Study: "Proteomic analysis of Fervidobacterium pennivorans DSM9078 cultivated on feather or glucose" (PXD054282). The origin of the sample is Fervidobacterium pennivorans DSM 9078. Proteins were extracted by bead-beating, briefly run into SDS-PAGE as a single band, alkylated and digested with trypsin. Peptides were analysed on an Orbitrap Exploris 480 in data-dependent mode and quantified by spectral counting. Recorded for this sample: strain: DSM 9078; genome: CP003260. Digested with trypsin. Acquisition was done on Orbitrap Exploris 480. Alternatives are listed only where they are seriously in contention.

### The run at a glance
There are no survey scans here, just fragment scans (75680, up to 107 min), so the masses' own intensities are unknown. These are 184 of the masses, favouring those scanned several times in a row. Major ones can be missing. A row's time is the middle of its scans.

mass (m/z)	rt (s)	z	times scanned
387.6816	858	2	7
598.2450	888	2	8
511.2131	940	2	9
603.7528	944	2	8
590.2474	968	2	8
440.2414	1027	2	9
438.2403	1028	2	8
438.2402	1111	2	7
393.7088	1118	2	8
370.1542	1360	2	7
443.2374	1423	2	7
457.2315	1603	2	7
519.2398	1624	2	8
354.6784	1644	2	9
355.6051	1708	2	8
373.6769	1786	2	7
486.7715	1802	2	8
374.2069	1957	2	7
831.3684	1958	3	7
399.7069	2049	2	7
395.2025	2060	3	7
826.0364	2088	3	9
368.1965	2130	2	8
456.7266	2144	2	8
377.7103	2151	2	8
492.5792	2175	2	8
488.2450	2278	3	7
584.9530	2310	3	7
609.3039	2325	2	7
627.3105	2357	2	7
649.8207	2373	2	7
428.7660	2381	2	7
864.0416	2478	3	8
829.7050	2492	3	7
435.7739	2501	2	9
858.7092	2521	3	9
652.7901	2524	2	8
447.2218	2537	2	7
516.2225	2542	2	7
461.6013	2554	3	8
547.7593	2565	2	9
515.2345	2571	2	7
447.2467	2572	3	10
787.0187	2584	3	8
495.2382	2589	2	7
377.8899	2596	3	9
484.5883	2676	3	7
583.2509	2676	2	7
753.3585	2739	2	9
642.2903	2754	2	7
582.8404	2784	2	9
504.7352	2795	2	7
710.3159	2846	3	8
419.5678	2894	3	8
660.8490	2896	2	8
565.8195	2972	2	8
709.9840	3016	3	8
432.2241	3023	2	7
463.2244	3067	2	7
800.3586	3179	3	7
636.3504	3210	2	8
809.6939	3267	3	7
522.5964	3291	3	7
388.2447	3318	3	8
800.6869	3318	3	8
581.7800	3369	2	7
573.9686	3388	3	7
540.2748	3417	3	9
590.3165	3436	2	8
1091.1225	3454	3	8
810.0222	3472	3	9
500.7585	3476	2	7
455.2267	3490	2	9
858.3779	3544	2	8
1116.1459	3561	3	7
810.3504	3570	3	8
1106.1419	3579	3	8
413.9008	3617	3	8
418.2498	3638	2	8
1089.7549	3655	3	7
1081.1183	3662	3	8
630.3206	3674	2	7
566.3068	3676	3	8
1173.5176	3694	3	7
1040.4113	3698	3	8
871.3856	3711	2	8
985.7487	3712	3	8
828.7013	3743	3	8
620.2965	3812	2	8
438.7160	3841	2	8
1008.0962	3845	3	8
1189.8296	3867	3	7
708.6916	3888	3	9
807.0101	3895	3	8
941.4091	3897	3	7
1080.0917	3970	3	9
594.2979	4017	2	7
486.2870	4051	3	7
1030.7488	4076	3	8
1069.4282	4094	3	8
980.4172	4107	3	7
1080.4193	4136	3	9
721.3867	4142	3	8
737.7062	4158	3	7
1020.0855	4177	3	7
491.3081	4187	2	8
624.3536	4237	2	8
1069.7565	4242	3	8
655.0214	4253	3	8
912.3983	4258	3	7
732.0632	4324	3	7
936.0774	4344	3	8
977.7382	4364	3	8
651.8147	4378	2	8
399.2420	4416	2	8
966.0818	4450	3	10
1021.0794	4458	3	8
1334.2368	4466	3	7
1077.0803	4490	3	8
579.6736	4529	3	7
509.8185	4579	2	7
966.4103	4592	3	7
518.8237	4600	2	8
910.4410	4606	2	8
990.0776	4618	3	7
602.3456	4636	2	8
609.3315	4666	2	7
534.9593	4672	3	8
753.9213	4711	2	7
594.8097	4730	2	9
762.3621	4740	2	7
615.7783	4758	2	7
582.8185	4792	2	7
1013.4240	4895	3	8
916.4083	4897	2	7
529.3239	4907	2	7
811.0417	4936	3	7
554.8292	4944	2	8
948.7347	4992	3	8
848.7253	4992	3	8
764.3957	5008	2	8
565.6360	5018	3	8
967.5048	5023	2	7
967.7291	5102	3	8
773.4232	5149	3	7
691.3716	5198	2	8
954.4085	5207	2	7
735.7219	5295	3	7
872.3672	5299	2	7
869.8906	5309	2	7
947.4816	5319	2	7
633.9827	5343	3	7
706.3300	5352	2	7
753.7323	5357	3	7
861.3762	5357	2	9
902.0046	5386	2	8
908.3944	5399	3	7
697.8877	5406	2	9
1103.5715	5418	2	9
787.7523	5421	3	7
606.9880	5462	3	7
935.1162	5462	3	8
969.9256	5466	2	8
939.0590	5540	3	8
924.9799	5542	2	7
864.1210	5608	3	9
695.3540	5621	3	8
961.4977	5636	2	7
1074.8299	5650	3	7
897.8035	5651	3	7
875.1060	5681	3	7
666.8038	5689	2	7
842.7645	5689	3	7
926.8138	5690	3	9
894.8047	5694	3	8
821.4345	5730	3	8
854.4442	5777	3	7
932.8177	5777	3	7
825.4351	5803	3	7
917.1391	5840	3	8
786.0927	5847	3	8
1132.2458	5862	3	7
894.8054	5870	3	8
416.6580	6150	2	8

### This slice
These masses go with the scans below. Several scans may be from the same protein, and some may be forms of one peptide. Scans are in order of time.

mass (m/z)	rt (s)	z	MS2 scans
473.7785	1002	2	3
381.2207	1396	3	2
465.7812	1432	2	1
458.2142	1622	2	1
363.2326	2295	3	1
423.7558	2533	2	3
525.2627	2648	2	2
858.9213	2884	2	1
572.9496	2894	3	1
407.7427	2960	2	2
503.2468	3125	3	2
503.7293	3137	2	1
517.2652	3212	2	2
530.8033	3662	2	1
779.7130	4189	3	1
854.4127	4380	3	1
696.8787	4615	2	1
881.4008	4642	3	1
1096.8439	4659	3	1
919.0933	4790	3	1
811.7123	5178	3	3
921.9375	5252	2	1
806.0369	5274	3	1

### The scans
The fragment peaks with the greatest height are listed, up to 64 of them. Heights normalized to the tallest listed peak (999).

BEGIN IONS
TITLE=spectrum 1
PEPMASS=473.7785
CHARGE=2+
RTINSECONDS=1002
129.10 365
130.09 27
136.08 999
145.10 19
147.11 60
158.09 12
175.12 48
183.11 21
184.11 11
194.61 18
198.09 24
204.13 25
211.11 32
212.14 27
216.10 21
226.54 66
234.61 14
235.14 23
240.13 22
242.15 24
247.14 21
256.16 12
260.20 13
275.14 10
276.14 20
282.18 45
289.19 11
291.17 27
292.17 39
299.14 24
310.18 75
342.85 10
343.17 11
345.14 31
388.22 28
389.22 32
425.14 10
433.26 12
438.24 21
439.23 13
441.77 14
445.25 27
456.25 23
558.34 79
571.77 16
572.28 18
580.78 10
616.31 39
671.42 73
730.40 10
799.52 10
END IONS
Possible identities:
1. M(+15.99)KIIVNGR [very likely, 90%]
Source protein: Hydrogenase, Fe-only (Ferpe_0862, H9UBT3)
Ion assignments: 175.12 = y1; 445.25 = y4; 558.34 = y5; 671.42 = y6; 799.52 = y7; 276.14 = b2; 389.22 = b3; 158.09 = y1-NH3; 212.14 = b2-CH4SO

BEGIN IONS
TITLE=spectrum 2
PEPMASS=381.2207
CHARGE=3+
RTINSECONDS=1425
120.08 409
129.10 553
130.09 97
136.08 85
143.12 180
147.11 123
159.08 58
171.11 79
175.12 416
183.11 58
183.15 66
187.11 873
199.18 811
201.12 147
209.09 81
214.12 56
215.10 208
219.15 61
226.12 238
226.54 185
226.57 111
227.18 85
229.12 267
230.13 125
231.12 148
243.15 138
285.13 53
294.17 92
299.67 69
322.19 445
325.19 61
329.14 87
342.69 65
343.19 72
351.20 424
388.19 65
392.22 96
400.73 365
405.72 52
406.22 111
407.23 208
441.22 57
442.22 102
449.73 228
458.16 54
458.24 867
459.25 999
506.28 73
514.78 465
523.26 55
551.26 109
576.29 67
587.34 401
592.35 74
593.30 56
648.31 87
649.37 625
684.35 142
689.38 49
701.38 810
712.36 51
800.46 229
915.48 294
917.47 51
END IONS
Possible identities:
1. IIDVNKHFR [near certain, 99%]
Source protein: Elongation factor P (efp, H9UAD0)
Ion assignments: 175.12 = y1; 322.19 = y2; 459.25 = y3; 230.13 = y3^2; 587.34 = y4; 294.17 = y4^2; 701.38 = y5; 351.20 = y5^2; 800.46 = y6; 400.73 = y6^2; 915.48 = y7; 458.24 = y7^2; 514.78 = y8^2; 227.18 = b2; 442.22 = y3-NH3; 684.35 = y5-NH3; 342.69 = y5-NH3^2; 392.22 = y6-NH3^2; 449.73 = y7-NH3^2; 506.28 = y8-NH3^2; 199.18 = a2; 187.11 = internal DV-CO; 201.12 = internal ID-CO; 214.12 = internal VN; 215.10 = internal DV; 229.12 = internal ID; 285.13 = internal HF; 329.14 = internal DVN; 120.08 = immonium F

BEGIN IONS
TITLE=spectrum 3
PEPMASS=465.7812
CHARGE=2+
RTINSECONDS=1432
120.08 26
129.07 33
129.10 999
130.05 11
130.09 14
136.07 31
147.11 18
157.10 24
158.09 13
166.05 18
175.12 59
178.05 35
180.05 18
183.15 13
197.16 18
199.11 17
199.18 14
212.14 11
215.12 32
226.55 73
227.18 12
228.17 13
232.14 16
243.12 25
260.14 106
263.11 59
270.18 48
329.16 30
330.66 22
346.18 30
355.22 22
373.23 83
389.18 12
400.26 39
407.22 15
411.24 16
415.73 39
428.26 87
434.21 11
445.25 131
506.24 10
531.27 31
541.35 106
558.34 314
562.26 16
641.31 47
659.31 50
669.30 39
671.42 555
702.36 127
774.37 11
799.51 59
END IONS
Relative to scan 1, this peptide measures about 15.99 Da lighter. Shared peaks include that scan's y1, y4, y5, y6 and y7. Moved by the same mass: that scan's b2 to 260.14, b3 to 373.23.
Possible identities:
1. MKIIVNGR [near certain, 99%]
Source protein: Hydrogenase, Fe-only (Ferpe_0862, H9UBT3)
Ion assignments: 175.12 = y1; 232.14 = y2; 346.18 = y3; 445.25 = y4; 558.34 = y5; 671.42 = y6; 799.51 = y7; 400.26 = y7^2; 260.14 = b2; 373.23 = b3; 158.09 = y1-NH3; 329.16 = y3-NH3; 243.12 = b2-NH3; 355.22 = b3-H2O; 199.18 = internal II-CO; 227.18 = internal II

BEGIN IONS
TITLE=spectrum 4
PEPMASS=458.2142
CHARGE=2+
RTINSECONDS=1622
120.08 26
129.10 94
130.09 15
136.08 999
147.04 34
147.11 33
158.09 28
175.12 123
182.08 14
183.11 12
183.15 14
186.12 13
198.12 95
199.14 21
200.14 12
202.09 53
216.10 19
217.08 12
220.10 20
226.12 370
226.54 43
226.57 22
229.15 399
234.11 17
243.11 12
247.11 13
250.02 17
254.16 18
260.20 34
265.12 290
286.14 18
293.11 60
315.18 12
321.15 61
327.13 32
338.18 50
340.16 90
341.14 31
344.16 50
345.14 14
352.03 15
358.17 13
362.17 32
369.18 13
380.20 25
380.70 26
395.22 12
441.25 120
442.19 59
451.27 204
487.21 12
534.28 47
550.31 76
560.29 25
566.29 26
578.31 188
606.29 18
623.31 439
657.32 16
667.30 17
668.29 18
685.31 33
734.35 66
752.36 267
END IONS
Possible identities:
1. YEGDIYR [near certain, 99%]
Source protein: Elongation factor P (efp, H9UAD0)
Ion assignments: 175.12 = y1; 338.18 = y2; 451.27 = y3; 566.29 = y4; 623.31 = y5; 752.36 = y6; 293.11 = b2; 158.09 = y1-NH3; 321.15 = y2-NH3; 606.29 = y5-NH3; 734.35 = y6-H2O; 265.12 = a2; 286.14 = internal GDI; 136.08 = immonium Y

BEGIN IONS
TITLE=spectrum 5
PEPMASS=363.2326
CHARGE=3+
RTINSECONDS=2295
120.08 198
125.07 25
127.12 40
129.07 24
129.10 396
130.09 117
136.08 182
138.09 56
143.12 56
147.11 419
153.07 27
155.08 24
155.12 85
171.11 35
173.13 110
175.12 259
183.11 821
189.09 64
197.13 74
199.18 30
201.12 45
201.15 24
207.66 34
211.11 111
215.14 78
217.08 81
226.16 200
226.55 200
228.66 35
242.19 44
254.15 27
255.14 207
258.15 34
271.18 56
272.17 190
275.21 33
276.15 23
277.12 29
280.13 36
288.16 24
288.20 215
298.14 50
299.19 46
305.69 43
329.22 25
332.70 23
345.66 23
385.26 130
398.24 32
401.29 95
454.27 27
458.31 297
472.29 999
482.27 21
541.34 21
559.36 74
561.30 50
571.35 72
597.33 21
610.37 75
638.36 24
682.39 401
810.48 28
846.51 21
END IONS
Possible identities:
1. LKSLSTGLIR [near certain, 99%]
Source protein: Elongation factor P (efp, H9UAD0)
Ion assignments: 175.12 = y1; 288.20 = y2; 401.29 = y3; 201.15 = y3^2; 458.31 = y4; 559.36 = y5; 846.51 = y8; 242.19 = b2; 329.22 = b3; 271.18 = y2-NH3; 541.34 = y5-H2O

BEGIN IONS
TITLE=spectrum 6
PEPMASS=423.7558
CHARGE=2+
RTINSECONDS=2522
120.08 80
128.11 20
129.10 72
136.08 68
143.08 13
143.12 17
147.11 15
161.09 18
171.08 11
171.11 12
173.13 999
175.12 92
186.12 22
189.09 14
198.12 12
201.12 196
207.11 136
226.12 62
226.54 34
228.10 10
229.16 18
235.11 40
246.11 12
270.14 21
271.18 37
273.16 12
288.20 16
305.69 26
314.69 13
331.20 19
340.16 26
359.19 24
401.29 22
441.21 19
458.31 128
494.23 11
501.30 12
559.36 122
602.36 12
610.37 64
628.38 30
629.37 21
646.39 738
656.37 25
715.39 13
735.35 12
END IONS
Against scan 5, the neutral mass is about 241.18 Da lighter. The peaks in common include that scan's y1, y2, y3, y4 and y5.
Possible identities:
1. SLSTGLIR [near certain, 99%]
Source protein: Elongation factor P (efp, H9UAD0)
Ion assignments: 175.12 = y1; 288.20 = y2; 401.29 = y3; 458.31 = y4; 559.36 = y5; 646.39 = y6; 201.12 = b2; 271.18 = y2-NH3; 628.38 = y6-H2O; 314.69 = y6-H2O^2; 270.14 = b3-H2O; 173.13 = a2; 143.12 = internal GL-CO; 161.09 = internal ST-CO; 171.08 = internal ST-H2O; 171.11 = internal GL; 189.09 = internal ST; 228.10 = internal STG-H2O; 246.11 = internal STG; 359.19 = internal LSTG

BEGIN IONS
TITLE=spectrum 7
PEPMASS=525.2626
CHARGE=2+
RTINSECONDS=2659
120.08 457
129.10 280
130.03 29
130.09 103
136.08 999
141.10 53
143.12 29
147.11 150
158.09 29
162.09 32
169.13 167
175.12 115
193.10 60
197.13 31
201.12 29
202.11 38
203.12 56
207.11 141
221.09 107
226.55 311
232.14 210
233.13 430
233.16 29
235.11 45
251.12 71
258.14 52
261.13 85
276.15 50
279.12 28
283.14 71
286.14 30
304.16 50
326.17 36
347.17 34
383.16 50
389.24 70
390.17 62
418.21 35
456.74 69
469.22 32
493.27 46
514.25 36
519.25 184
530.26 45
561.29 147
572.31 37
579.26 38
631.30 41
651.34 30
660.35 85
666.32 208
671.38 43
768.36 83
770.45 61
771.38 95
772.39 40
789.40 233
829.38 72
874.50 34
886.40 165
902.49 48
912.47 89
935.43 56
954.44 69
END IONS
Possible identities:
1. M(+15.99)IEVGDLEK [near certain, 99%]
Source protein: Elongation factor P (efp, H9UAD0)
Ion assignments: 147.11 = y1; 276.15 = y2; 389.24 = y3; 561.29 = y5; 660.35 = y6; 789.40 = y7; 261.13 = b2; 390.17 = b3; 129.10 = y1-H2O; 130.09 = y1-NH3; 258.14 = y2-H2O; 197.13 = b2-CH4SO; 326.17 = b3-CH4SO; 233.13 = a2; 493.27 = p-CH4SO^2; 286.14 = internal EVG

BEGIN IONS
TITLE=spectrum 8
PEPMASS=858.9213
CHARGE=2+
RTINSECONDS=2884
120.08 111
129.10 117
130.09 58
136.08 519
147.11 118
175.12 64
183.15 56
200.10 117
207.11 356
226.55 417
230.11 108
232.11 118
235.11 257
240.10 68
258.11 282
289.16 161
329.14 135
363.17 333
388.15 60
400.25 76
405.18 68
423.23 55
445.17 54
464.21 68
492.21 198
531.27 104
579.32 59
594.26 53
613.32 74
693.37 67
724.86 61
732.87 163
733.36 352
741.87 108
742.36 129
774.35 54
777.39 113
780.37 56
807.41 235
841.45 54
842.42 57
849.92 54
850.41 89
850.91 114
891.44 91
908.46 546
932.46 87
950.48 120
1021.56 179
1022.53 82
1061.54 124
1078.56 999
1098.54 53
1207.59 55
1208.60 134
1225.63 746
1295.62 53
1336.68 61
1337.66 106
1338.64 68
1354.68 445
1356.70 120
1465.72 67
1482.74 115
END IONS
Possible identities:
1. YAQEFGLTNNRFEK [near certain, 99%]
Source protein: Hydrogenase, Fe-only (Ferpe_0862, H9UBT3)
Ion assignments: 147.11 = y1; 423.23 = y3; 579.32 = y4; 693.37 = y5; 807.41 = y6; 908.46 = y7; 1078.56 = y9; 1225.63 = y10; 613.32 = y10^2; 1354.68 = y11; 1482.74 = y12; 741.87 = y12^2; 777.39 = y13^2; 235.11 = b2; 363.17 = b3; 492.21 = b4; 129.10 = y1-H2O; 130.09 = y1-NH3; 891.44 = y7-NH3; 1061.54 = y9-NH3; 531.27 = y9-NH3^2; 1208.60 = y10-NH3; 1337.66 = y11-NH3; 1465.72 = y12-NH3; 732.87 = y12-H2O^2; 733.36 = y12-NH3^2; 207.11 = a2; 464.21 = a4; 849.92 = p-H2O^2; 850.41 = p-NH3^2; 200.10 = internal AQ; 230.11 = internal QE-CO; 240.10 = internal QE-H2O; 258.11 = internal QE; 329.14 = internal AQE; 405.18 = internal QEF; 120.08 = immonium F; 136.08 = immonium Y; 850.91 = p-NH3^2 M+1

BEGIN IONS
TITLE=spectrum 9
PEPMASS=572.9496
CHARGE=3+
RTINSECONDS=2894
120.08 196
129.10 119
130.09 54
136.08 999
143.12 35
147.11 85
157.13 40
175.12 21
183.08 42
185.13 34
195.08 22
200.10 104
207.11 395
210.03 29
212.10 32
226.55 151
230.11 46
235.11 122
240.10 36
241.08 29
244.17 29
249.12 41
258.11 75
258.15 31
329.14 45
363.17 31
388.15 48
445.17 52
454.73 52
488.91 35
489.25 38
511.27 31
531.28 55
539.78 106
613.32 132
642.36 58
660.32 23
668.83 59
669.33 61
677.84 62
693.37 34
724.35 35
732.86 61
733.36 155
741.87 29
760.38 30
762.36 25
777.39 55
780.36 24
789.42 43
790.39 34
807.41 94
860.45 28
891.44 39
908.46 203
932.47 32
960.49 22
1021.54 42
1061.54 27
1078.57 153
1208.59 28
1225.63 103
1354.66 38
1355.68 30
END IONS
Same neutral mass as scan 8, at another charge and at about the same time. The peaks in common include that scan's y6, y7, y9, y10, y10^2, y11, y12^2 and y13^2.
Possible identities:
1. YAQEFGLTNNRFEK [near certain, 99%]
Source protein: Hydrogenase, Fe-only (Ferpe_0862, H9UBT3)
Ion assignments: 147.11 = y1; 693.37 = y5; 807.41 = y6; 908.46 = y7; 454.73 = y7^2; 1021.54 = y8; 511.27 = y8^2; 1078.57 = y9; 539.78 = y9^2; 1225.63 = y10; 613.32 = y10^2; 1354.66 = y11; 677.84 = y11^2; 741.87 = y12^2; 777.39 = y13^2; 235.11 = b2; 363.17 = b3; 129.10 = y1-H2O; 130.09 = y1-NH3; 258.15 = y2-H2O; 891.44 = y7-NH3; 1061.54 = y9-NH3; 668.83 = y11-H2O^2; 669.33 = y11-NH3^2; 732.86 = y12-H2O^2; 733.36 = y12-NH3^2; 207.11 = a2; 200.10 = internal AQ; 230.11 = internal QE-CO; 240.10 = internal QE-H2O; 258.11 = internal QE; 329.14 = internal AQE; 120.08 = immonium F; 136.08 = immonium Y

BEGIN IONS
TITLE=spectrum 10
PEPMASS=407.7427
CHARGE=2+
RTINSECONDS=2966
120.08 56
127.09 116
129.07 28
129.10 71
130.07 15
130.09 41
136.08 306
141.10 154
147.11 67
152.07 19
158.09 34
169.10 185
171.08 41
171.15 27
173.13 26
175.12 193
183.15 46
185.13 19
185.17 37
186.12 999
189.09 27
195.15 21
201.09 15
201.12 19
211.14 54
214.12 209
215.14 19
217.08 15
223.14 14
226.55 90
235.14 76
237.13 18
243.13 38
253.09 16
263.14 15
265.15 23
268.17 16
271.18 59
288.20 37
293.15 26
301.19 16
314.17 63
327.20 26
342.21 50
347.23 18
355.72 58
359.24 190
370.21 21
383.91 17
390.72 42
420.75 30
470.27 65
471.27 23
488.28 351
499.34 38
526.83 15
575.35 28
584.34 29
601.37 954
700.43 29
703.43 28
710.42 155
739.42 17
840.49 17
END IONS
Possible identities:
1. NVLEALR [near certain, 99%]
Source protein: Hydrogenase, Fe-only (Ferpe_0862, H9UBT3)
Ion assignments: 175.12 = y1; 288.20 = y2; 359.24 = y3; 488.28 = y4; 601.37 = y5; 301.19 = y5^2; 700.43 = y6; 214.12 = b2; 327.20 = b3; 158.09 = y1-NH3; 271.18 = y2-NH3; 342.21 = y3-NH3; 470.27 = y4-H2O; 584.34 = y5-NH3; 186.12 = a2; 185.13 = internal AL; 201.09 = internal EA; 215.14 = internal LE-CO; 243.13 = internal LE; 314.17 = internal LEA

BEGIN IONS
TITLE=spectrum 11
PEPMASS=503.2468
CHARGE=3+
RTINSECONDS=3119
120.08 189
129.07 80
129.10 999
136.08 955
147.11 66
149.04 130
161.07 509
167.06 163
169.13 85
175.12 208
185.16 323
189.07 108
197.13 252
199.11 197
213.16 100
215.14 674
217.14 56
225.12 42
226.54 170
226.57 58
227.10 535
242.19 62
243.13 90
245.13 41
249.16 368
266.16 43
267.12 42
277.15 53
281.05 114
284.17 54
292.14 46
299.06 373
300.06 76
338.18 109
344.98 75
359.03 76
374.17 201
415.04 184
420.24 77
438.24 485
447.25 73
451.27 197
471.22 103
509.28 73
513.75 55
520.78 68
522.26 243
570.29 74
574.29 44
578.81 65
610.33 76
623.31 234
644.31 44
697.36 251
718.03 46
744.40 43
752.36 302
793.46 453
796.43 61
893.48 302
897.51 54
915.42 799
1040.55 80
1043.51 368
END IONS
Relative to scan 4, the neutral mass is about 592.30 Da heavier. The peaks in common include scan 4's y1, y2, y3, y5 and y6.
Possible identities:
1. GMYIKYEGDIYR [near certain, 99%]
Source protein: Elongation factor P (efp, H9UAD0)
Ion assignments: 175.12 = y1; 338.18 = y2; 451.27 = y3; 623.31 = y5; 752.36 = y6; 915.42 = y7; 1043.51 = y8; 522.26 = y8^2; 578.81 = y9^2; 189.07 = b2; 513.75 = y8-NH3^2; 570.29 = y9-NH3^2; 161.07 = a2; 136.08 = immonium Y
Probable second peptide in the scan: EIPEFPVSTAPGHK, charge 3, m/z 503.60; its peaks: 147.11 = y1; 243.13 = b2; 284.17 = y2; 438.24 = y4; 509.28 = y5; 610.33 = y6; 697.36 = y7; 796.43 = y8; 893.48 = y9; 1040.55 = y10

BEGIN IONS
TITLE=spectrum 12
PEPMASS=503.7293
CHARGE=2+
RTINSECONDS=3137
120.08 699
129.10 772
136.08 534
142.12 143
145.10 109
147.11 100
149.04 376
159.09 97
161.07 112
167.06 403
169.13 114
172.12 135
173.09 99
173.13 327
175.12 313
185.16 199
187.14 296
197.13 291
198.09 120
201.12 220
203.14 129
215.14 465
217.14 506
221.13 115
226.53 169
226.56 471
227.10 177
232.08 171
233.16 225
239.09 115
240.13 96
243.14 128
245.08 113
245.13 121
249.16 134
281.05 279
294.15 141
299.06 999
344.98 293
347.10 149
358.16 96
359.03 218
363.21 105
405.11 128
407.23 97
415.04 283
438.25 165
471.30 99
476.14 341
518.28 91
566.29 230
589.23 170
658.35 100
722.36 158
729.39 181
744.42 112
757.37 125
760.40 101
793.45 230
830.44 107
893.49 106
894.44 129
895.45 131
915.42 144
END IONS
Possible identities:
1. AC(+57.02)DEIQSIA [likely, 65%]
2. another sequence or form [long shot, 35%]
Source protein: Hydrogenase, Fe-only (Ferpe_0862, H9UBT3), if the peptide is right
Ion assignments: 203.14 = y2; 232.08 = b2; 347.10 = b3; 476.14 = b4; 589.23 = b5; 757.37 = y7-H2O

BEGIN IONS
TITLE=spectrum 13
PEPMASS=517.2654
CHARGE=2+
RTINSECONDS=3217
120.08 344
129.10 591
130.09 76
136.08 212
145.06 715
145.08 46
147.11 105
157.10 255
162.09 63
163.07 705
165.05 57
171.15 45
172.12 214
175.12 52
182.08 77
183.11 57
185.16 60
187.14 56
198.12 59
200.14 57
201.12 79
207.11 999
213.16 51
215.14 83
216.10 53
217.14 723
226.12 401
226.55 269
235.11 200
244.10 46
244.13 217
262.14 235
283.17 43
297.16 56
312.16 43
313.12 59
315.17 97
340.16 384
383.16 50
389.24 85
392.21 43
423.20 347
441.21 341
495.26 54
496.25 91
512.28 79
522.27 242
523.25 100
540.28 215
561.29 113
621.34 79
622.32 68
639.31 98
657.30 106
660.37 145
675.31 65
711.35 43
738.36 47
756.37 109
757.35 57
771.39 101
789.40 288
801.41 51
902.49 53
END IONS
Compared with scan 7, the neutral mass is about 15.99 Da lighter. Shared peaks include scan 7's y1, y3, y5, y6 and y7.
Possible identities:
1. MIEVGDLEK [near certain, 99%]
Source protein: Elongation factor P (efp, H9UAD0)
Ion assignments: 147.11 = y1; 389.24 = y3; 561.29 = y5; 660.37 = y6; 789.40 = y7; 902.49 = y8; 129.10 = y1-H2O; 130.09 = y1-NH3; 244.13 = y4-NH3^2; 771.39 = y7-H2O; 217.14 = a2

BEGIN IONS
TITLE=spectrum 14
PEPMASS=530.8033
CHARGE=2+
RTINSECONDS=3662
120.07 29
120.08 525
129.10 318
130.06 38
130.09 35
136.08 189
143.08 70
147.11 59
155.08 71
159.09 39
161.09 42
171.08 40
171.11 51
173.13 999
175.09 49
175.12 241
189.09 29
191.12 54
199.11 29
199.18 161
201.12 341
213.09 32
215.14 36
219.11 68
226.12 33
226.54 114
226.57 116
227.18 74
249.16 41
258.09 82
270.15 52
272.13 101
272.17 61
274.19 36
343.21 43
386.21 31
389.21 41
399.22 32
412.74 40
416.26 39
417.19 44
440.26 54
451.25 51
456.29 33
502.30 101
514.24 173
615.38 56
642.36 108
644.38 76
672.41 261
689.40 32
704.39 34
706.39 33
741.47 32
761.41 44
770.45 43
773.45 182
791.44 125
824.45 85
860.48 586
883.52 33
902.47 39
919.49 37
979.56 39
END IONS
Compared with scan 6, this peptide measures about 214.10 Da heavier. The peaks in common include that scan's b2. Moved by the same mass: that scan's y1 to 389.21 (y3 here), y2 to 502.30 (y4 here), y3 to 615.38 (y5 here), y5 to 773.45 (y7 here), y6 to 860.48 (y8 here).
Possible identities:
1. SLSTGLIRDV [near certain, 99%]
Source protein: Elongation factor P (efp, H9UAD0)
Ion assignments: 389.21 = y3; 502.30 = y4; 615.38 = y5; 773.45 = y7; 860.48 = y8; 201.12 = b2; 270.15 = b3-H2O; 173.13 = a2

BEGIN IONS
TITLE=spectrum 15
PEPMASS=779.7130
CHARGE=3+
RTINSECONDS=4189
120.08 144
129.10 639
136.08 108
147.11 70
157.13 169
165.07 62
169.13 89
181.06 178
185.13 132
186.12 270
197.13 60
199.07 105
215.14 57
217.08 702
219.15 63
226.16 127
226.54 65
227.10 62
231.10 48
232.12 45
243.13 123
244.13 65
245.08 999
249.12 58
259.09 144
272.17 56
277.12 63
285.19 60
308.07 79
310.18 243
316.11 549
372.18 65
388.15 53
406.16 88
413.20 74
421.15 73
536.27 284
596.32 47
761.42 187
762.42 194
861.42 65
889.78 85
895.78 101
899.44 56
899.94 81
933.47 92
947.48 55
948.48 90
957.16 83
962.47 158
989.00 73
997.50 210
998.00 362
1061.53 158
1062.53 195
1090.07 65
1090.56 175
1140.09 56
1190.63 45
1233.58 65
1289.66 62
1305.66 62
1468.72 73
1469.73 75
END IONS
Possible identities:
1. M(+15.99)C(+57.02)LVEVDGKDIVTSC(+57.02)TLQPR [very likely, 90%]
Source protein: Hydrogenase, Fe-only (Ferpe_0862, H9UBT3)
Ion assignments: 272.17 = y2; 861.42 = y7; 962.47 = y8; 1061.53 = y9; 1289.66 = y11; 308.07 = b2; 421.15 = b3; 1062.53 = y9 M+1

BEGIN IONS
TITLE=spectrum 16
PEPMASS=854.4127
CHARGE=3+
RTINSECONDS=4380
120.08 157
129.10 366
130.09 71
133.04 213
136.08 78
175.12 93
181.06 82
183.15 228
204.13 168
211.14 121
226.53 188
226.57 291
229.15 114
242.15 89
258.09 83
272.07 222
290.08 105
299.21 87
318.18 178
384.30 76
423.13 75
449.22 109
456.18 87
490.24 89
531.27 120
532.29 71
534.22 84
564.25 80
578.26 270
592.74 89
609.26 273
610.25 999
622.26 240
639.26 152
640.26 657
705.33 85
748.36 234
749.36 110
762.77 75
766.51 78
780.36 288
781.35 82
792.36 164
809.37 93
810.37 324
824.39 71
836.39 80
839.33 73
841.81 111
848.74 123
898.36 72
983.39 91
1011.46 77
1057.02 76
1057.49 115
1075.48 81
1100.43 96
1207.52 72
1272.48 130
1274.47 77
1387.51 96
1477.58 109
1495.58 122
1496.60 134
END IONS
Possible identities:
1. KGILQLLLASHDGDC(+57.02)TTC(+57.02)EMNGK [near certain, 99%]
Source protein: Hydrogenase, Fe-only (Ferpe_0862, H9UBT3)
Ion assignments: 204.13 = y2; 318.18 = y3; 449.22 = y4; 578.26 = y5; 839.33 = y7; 1100.43 = y9; 1272.48 = y11; 1387.51 = y12; 762.77 = y13^2; 841.81 = y15^2; 898.36 = y16^2; 1075.48 = y19^2; 299.21 = b3; 766.51 = b7; 1057.02 = b19^2; 129.10 = y1-H2O; 130.09 = y1-NH3; 848.74 = p-NH3^3; 133.04 = immonium C(cam)

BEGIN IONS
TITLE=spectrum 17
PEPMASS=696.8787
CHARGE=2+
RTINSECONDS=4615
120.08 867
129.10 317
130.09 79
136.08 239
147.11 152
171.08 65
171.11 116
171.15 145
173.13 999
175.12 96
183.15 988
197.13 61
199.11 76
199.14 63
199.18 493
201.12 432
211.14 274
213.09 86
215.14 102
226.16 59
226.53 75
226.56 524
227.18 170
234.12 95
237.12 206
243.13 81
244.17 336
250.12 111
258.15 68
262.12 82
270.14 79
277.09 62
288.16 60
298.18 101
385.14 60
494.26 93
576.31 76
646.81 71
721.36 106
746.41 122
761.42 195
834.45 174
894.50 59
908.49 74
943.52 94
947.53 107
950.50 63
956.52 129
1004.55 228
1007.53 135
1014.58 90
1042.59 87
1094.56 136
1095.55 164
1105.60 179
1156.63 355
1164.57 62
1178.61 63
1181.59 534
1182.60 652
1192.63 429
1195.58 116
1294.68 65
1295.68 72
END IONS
Relative to scan 14, this peptide measures about 332.15 Da heavier. The peaks in common include scan 14's b2. Shifted by that mass: scan 14's y3 to 721.36 (y6 here), y4 to 834.45 (y7 here), y5 to 947.53 (y8 here), y7 to 1105.60 (y10 here), y8 to 1192.63 (y11 here).
Possible identities:
1. SLSTGLIRDVNFA [near certain, 99%]
Source protein: Elongation factor P (efp, H9UAD0)
Ion assignments: 237.12 = y2; 721.36 = y6; 834.45 = y7; 947.53 = y8; 1004.55 = y9; 1105.60 = y10; 1192.63 = y11; 201.12 = b2; 288.16 = b3; 943.52 = b9; 1042.59 = b10; 1156.63 = b11; 270.14 = b3-H2O; 173.13 = a2; 120.08 = immonium F

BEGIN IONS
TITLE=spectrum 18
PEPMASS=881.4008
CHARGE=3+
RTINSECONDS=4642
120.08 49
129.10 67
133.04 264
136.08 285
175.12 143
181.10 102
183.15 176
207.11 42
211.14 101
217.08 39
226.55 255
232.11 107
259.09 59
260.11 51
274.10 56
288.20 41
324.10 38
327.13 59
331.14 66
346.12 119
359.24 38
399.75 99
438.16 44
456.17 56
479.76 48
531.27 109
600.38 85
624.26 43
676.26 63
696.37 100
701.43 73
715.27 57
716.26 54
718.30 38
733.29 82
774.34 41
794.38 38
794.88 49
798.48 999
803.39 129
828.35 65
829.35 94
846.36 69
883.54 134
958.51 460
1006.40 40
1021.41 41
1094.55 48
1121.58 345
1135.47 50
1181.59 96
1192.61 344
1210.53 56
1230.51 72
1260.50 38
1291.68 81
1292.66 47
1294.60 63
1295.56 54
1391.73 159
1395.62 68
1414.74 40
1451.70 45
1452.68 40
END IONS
Possible identities:
1. ENTEC(+57.02)VLC(+57.02)GQC(+57.02)VAYC(+57.02)PTGALAIR [near certain, 99%]
Source protein: Hydrogenase, Fe-only (Ferpe_0862, H9UBT3)
Ion assignments: 175.12 = y1; 288.20 = y2; 359.24 = y3; 600.38 = y6; 701.43 = y7; 798.48 = y8; 399.75 = y8^2; 958.51 = y9; 479.76 = y9^2; 1121.58 = y10; 1192.61 = y11; 1291.68 = y12; 1451.70 = y13; 733.29 = b6; 846.36 = b7; 1006.40 = b8; 327.13 = b3-H2O; 456.17 = b4-H2O; 715.27 = b6-H2O; 716.26 = b6-NH3; 828.35 = b7-H2O; 829.35 = b7-NH3; 232.11 = internal C(+57.02)V-CO; 260.11 = internal C(+57.02)V; 324.10 = internal YC(+57.02); 331.14 = internal LC(+57.02)G; 346.12 = internal C(+57.02)GQ; 133.04 = immonium C(cam); 136.08 = immonium Y

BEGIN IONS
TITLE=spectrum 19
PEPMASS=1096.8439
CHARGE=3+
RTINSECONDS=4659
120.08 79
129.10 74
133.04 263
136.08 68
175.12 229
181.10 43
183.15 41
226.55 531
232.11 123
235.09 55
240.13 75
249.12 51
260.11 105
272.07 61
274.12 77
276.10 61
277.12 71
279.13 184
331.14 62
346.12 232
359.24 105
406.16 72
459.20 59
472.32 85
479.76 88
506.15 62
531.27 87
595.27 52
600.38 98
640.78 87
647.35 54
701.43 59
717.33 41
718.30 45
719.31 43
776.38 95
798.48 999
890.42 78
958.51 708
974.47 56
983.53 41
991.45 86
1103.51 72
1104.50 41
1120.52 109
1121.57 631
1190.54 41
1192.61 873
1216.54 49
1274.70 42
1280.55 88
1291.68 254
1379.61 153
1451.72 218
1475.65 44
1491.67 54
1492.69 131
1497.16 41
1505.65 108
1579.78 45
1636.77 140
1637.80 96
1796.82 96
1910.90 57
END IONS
Against scan 18, this peptide measures about 646.33 Da heavier. Shared peaks include scan 18's y7, y8, y9, y9^2, y10, y11, y12 and y13. Shifted by that mass: scan 18's b6 to 1379.61 (b11 here), b7 to 1492.69 (b12 here).
Possible identities:
1. FEEKLENTEC(+57.02)VLC(+57.02)GQC(+57.02)VAYC(+57.02)PTGALAIR [near certain, 99%]
Source protein: Hydrogenase, Fe-only (Ferpe_0862, H9UBT3)
Ion assignments: 175.12 = y1; 359.24 = y3; 472.32 = y4; 600.38 = y6; 701.43 = y7; 798.48 = y8; 958.51 = y9; 479.76 = y9^2; 1121.57 = y10; 1192.61 = y11; 1291.68 = y12; 1451.72 = y13; 1579.78 = y14; 1636.77 = y15; 1796.82 = y16; 277.12 = b2; 406.16 = b3; 647.35 = b5; 776.38 = b6; 890.42 = b7; 991.45 = b8; 1120.52 = b9; 1280.55 = b10; 640.78 = b10^2; 1379.61 = b11; 1492.69 = b12; 1103.51 = b9-NH3; 1475.65 = b12-NH3; 249.12 = a2; 232.11 = internal C(+57.02)V-CO; 260.11 = internal C(+57.02)V; 274.12 = internal LC(+57.02); 331.14 = internal LC(+57.02)G; 346.12 = internal C(+57.02)GQ; 459.20 = internal LC(+57.02)GQ; 120.08 = immonium F; 133.04 = immonium C(cam); 136.08 = immonium Y

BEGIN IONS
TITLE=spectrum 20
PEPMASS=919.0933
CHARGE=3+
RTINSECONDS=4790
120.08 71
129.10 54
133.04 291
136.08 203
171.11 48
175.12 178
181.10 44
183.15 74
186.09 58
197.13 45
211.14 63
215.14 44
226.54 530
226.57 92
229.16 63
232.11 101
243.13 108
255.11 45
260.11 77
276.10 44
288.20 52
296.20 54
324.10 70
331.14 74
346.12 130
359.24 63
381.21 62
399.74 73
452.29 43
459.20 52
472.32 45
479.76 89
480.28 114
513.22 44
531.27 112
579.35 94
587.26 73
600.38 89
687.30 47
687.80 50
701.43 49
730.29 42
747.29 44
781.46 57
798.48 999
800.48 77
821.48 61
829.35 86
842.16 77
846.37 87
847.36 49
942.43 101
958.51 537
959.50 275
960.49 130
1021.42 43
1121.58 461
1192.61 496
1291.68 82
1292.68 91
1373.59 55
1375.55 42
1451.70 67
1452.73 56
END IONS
Compared with scan 18, the neutral mass is about 113.08 Da heavier. The peaks in common include that scan's y8, y8^2, y9, y9^2, y10, y11, y12 and y13. Moved by the same mass: that scan's b6 to 846.37 (b7 here).
Possible identities:
1. LENTEC(+57.02)VLC(+57.02)GQC(+57.02)VAYC(+57.02)PTGALAIR [near certain, 99%]
Source protein: Hydrogenase, Fe-only (Ferpe_0862, H9UBT3)
Ion assignments: 175.12 = y1; 288.20 = y2; 359.24 = y3; 472.32 = y4; 600.38 = y6; 701.43 = y7; 798.48 = y8; 399.74 = y8^2; 958.51 = y9; 479.76 = y9^2; 1121.58 = y10; 1192.61 = y11; 1291.68 = y12; 1451.70 = y13; 243.13 = b2; 587.26 = b5; 747.29 = b6; 846.37 = b7; 781.46 = y8-NH3; 829.35 = b7-NH3; 942.43 = b8-NH3; 215.14 = a2; 171.11 = internal VA; 186.09 = internal GQ; 232.11 = internal C(+57.02)V-CO; 260.11 = internal C(+57.02)V; 324.10 = internal YC(+57.02); 331.14 = internal LC(+57.02)G; 346.12 = internal C(+57.02)GQ; 459.20 = internal LC(+57.02)GQ; 133.04 = immonium C(cam); 136.08 = immonium Y; 1292.68 = y12 M+1

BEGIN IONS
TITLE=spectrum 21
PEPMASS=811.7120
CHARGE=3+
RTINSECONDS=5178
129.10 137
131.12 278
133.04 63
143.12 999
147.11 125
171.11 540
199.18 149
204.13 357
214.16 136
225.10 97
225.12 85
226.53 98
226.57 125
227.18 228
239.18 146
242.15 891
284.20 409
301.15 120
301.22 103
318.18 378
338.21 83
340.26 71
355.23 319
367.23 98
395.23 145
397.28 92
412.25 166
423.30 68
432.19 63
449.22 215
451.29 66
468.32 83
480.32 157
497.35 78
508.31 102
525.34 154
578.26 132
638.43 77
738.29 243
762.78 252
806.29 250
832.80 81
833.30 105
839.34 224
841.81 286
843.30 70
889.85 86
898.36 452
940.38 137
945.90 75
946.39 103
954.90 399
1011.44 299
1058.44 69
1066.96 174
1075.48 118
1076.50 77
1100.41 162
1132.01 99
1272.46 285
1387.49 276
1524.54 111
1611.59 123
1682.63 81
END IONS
Relative to scan 16, the neutral mass is about 128.10 Da lighter. Recurring here: scan 16's y7, y9, y11, y12, y13^2, y15^2, y16^2 and y19^2. Shifted by that mass: that scan's b7 to 638.43 (b6 here).
Possible identities:
1. GILQLLLASHDGDC(+57.02)TTC(+57.02)EMNGK [near certain, 99%]
Source protein: Hydrogenase, Fe-only (Ferpe_0862, H9UBT3)
Ion assignments: 147.11 = y1; 204.13 = y2; 318.18 = y3; 449.22 = y4; 578.26 = y5; 738.29 = y6; 839.34 = y7; 940.38 = y8; 1100.41 = y9; 1272.46 = y11; 1387.49 = y12; 1524.54 = y13; 762.78 = y13^2; 1611.59 = y14; 806.29 = y14^2; 1682.63 = y15; 841.81 = y15^2; 898.36 = y16^2; 954.90 = y17^2; 1011.44 = y18^2; 1075.48 = y19^2; 1132.01 = y20^2; 171.11 = b2; 284.20 = b3; 412.25 = b4; 525.34 = b5; 638.43 = b6; 129.10 = y1-H2O; 301.15 = y3-NH3; 432.19 = y4-NH3; 832.80 = y15-H2O^2; 833.30 = y15-NH3^2; 889.85 = y16-NH3^2; 945.90 = y17-H2O^2; 946.39 = y17-NH3^2; 1066.96 = y19-NH3^2; 395.23 = b4-NH3; 508.31 = b5-NH3; 143.12 = a2; 497.35 = a5; 199.18 = internal IL-CO; 214.16 = internal LQ-CO; 225.10 = internal SH; 227.18 = internal IL; 242.15 = internal LQ; 340.26 = internal LLL; 355.23 = internal ILQ; 468.32 = internal ILQL; 133.04 = immonium C(cam)

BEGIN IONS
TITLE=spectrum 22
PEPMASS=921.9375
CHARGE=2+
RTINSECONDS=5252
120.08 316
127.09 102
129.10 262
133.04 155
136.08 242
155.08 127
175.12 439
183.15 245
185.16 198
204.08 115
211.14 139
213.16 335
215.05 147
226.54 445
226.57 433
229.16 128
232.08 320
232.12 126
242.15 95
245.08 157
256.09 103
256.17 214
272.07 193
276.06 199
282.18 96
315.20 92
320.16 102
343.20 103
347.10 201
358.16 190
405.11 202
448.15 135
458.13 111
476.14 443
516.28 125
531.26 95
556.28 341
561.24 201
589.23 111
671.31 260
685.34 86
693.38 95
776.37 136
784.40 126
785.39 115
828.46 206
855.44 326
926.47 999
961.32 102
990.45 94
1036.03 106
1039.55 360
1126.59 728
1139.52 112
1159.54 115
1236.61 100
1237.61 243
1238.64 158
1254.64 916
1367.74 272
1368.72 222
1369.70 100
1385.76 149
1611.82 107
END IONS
Possible identities:
1. AC(+57.02)DEIQSIAAIDFAYR [near certain, 99%]
Source protein: Hydrogenase, Fe-only (Ferpe_0862, H9UBT3)
Ion assignments: 175.12 = y1; 556.28 = y4; 671.31 = y5; 784.40 = y6; 855.44 = y7; 926.47 = y8; 1039.55 = y9; 1126.59 = y10; 1254.64 = y11; 1367.74 = y12; 1611.82 = y14; 232.08 = b2; 347.10 = b3; 476.14 = b4; 589.23 = b5; 1237.61 = y11-NH3; 458.13 = b4-H2O; 204.08 = a2; 448.15 = a4; 561.24 = a5; 242.15 = internal IQ; 245.08 = internal DE; 256.17 = internal IAA; 276.06 = internal C(+57.02)D; 343.20 = internal SIAA; 358.16 = internal DEI; 405.11 = internal C(+57.02)DE; 120.08 = immonium F; 133.04 = immonium C(cam); 136.08 = immonium Y

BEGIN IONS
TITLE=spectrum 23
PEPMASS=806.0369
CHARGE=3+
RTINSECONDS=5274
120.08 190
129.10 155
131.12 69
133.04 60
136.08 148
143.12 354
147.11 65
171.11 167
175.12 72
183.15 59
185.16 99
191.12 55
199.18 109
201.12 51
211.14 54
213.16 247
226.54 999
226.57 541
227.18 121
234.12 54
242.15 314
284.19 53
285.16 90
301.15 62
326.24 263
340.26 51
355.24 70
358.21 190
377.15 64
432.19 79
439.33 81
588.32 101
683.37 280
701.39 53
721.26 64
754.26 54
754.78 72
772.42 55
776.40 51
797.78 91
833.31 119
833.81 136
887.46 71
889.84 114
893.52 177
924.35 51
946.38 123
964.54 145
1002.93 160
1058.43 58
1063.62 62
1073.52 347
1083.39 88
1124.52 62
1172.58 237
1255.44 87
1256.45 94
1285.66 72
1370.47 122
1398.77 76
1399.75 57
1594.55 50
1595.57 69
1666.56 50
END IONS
Relative to scan 21, the neutral mass is about 17.03 Da lighter. Shared peaks include that scan's b2, b3 and y1. Moved by the same mass: scan 21's y3 to 301.15, y4 to 432.19, y6 to 721.26, y9 to 1083.39, y11 to 1255.44.
Possible identities:
1. GILQLLLASHDGDC(+57.02)TTC(+57.02)EMN(-17.03)GK [likely, 70%]
2. another sequence or form [long shot, 30%]
Source protein: Hydrogenase, Fe-only (Ferpe_0862, H9UBT3), if the peptide is right
Ion assignments: 147.11 = y1; 301.15 = y3; 432.19 = y4; 721.26 = y6; 1083.39 = y9; 1255.44 = y11; 1370.47 = y12; 754.26 = y13^2; 1594.55 = y14; 797.78 = y14^2; 833.31 = y15^2; 889.84 = y16^2; 946.38 = y17^2; 1002.93 = y18^2; 171.11 = b2; 284.19 = b3; 129.10 = y1-H2O; 1058.43 = y19-NH3^2; 143.12 = a2; 340.26 = internal LLL; 133.04 = immonium C(cam); 833.81 = y15^2 M+1; 1256.45 = y11 M+1

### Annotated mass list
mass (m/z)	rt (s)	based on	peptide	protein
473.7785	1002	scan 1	M(+15.99)KIIVNGR	Hydrogenase, Fe-only (H9UBT3)
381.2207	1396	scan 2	IIDVNKHFR	efp
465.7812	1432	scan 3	MKIIVNGR	Hydrogenase, Fe-only (H9UBT3)
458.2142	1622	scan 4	YEGDIYR	efp
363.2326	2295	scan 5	LKSLSTGLIR	efp
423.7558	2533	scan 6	SLSTGLIR	efp
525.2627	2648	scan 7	M(+15.99)IEVGDLEK	efp
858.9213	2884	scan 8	YAQEFGLTNNRFEK	Hydrogenase, Fe-only (H9UBT3)
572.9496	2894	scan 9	YAQEFGLTNNRFEK	Hydrogenase, Fe-only (H9UBT3)
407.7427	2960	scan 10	NVLEALR	Hydrogenase, Fe-only (H9UBT3)
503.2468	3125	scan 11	GMYIKYEGDIYR	efp
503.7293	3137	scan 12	AC(+57.02)DEIQSIA (uncertain)	Hydrogenase, Fe-only (H9UBT3), if the peptide is right
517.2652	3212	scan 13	MIEVGDLEK	efp
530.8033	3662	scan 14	SLSTGLIRDV	efp
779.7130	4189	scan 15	M(+15.99)C(+57.02)LVEVDGKDIVTSC(+57.02)TLQPR	Hydrogenase, Fe-only (H9UBT3)
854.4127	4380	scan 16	KGILQLLLASHDGDC(+57.02)TTC(+57.02)EMNGK	Hydrogenase, Fe-only (H9UBT3)
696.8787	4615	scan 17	SLSTGLIRDVNFA	efp
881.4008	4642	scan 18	ENTEC(+57.02)VLC(+57.02)GQC(+57.02)VAYC(+57.02)PTGALAIR	Hydrogenase, Fe-only (H9UBT3)
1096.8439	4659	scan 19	FEEKLENTEC(+57.02)VLC(+57.02)GQC(+57.02)VAYC(+57.02)PTGALAIR	Hydrogenase, Fe-only (H9UBT3)
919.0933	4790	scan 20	LENTEC(+57.02)VLC(+57.02)GQC(+57.02)VAYC(+57.02)PTGALAIR	Hydrogenase, Fe-only (H9UBT3)
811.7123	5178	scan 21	GILQLLLASHDGDC(+57.02)TTC(+57.02)EMNGK	Hydrogenase, Fe-only (H9UBT3)
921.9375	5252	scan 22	AC(+57.02)DEIQSIAAIDFAYR	Hydrogenase, Fe-only (H9UBT3)
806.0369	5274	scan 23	GILQLLLASHDGDC(+57.02)TTC(+57.02)EMN(-17.03)GK (uncertain)	Hydrogenase, Fe-only (H9UBT3), if the peptide is right

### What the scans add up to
- Scans 1, 3, 8, 9, 10, 15, 16, 18, 19, 20, 21 and 22: 10 peptides of Hydrogenase, Fe-only (Ferpe_0862, H9UBT3). These scans cover residues 1-8, 18-24, 47-66, 83-105, 111-124, 153-168 and 178-205 of its 668 residues. Scans 12 and 23 may belong here too.
- Scans 2, 4, 5, 6, 7, 11, 13, 14 and 17: 8 peptides of Elongation factor P (efp, H9UAD0). These scans cover residues 1-30 and 41-55 of its 185 residues.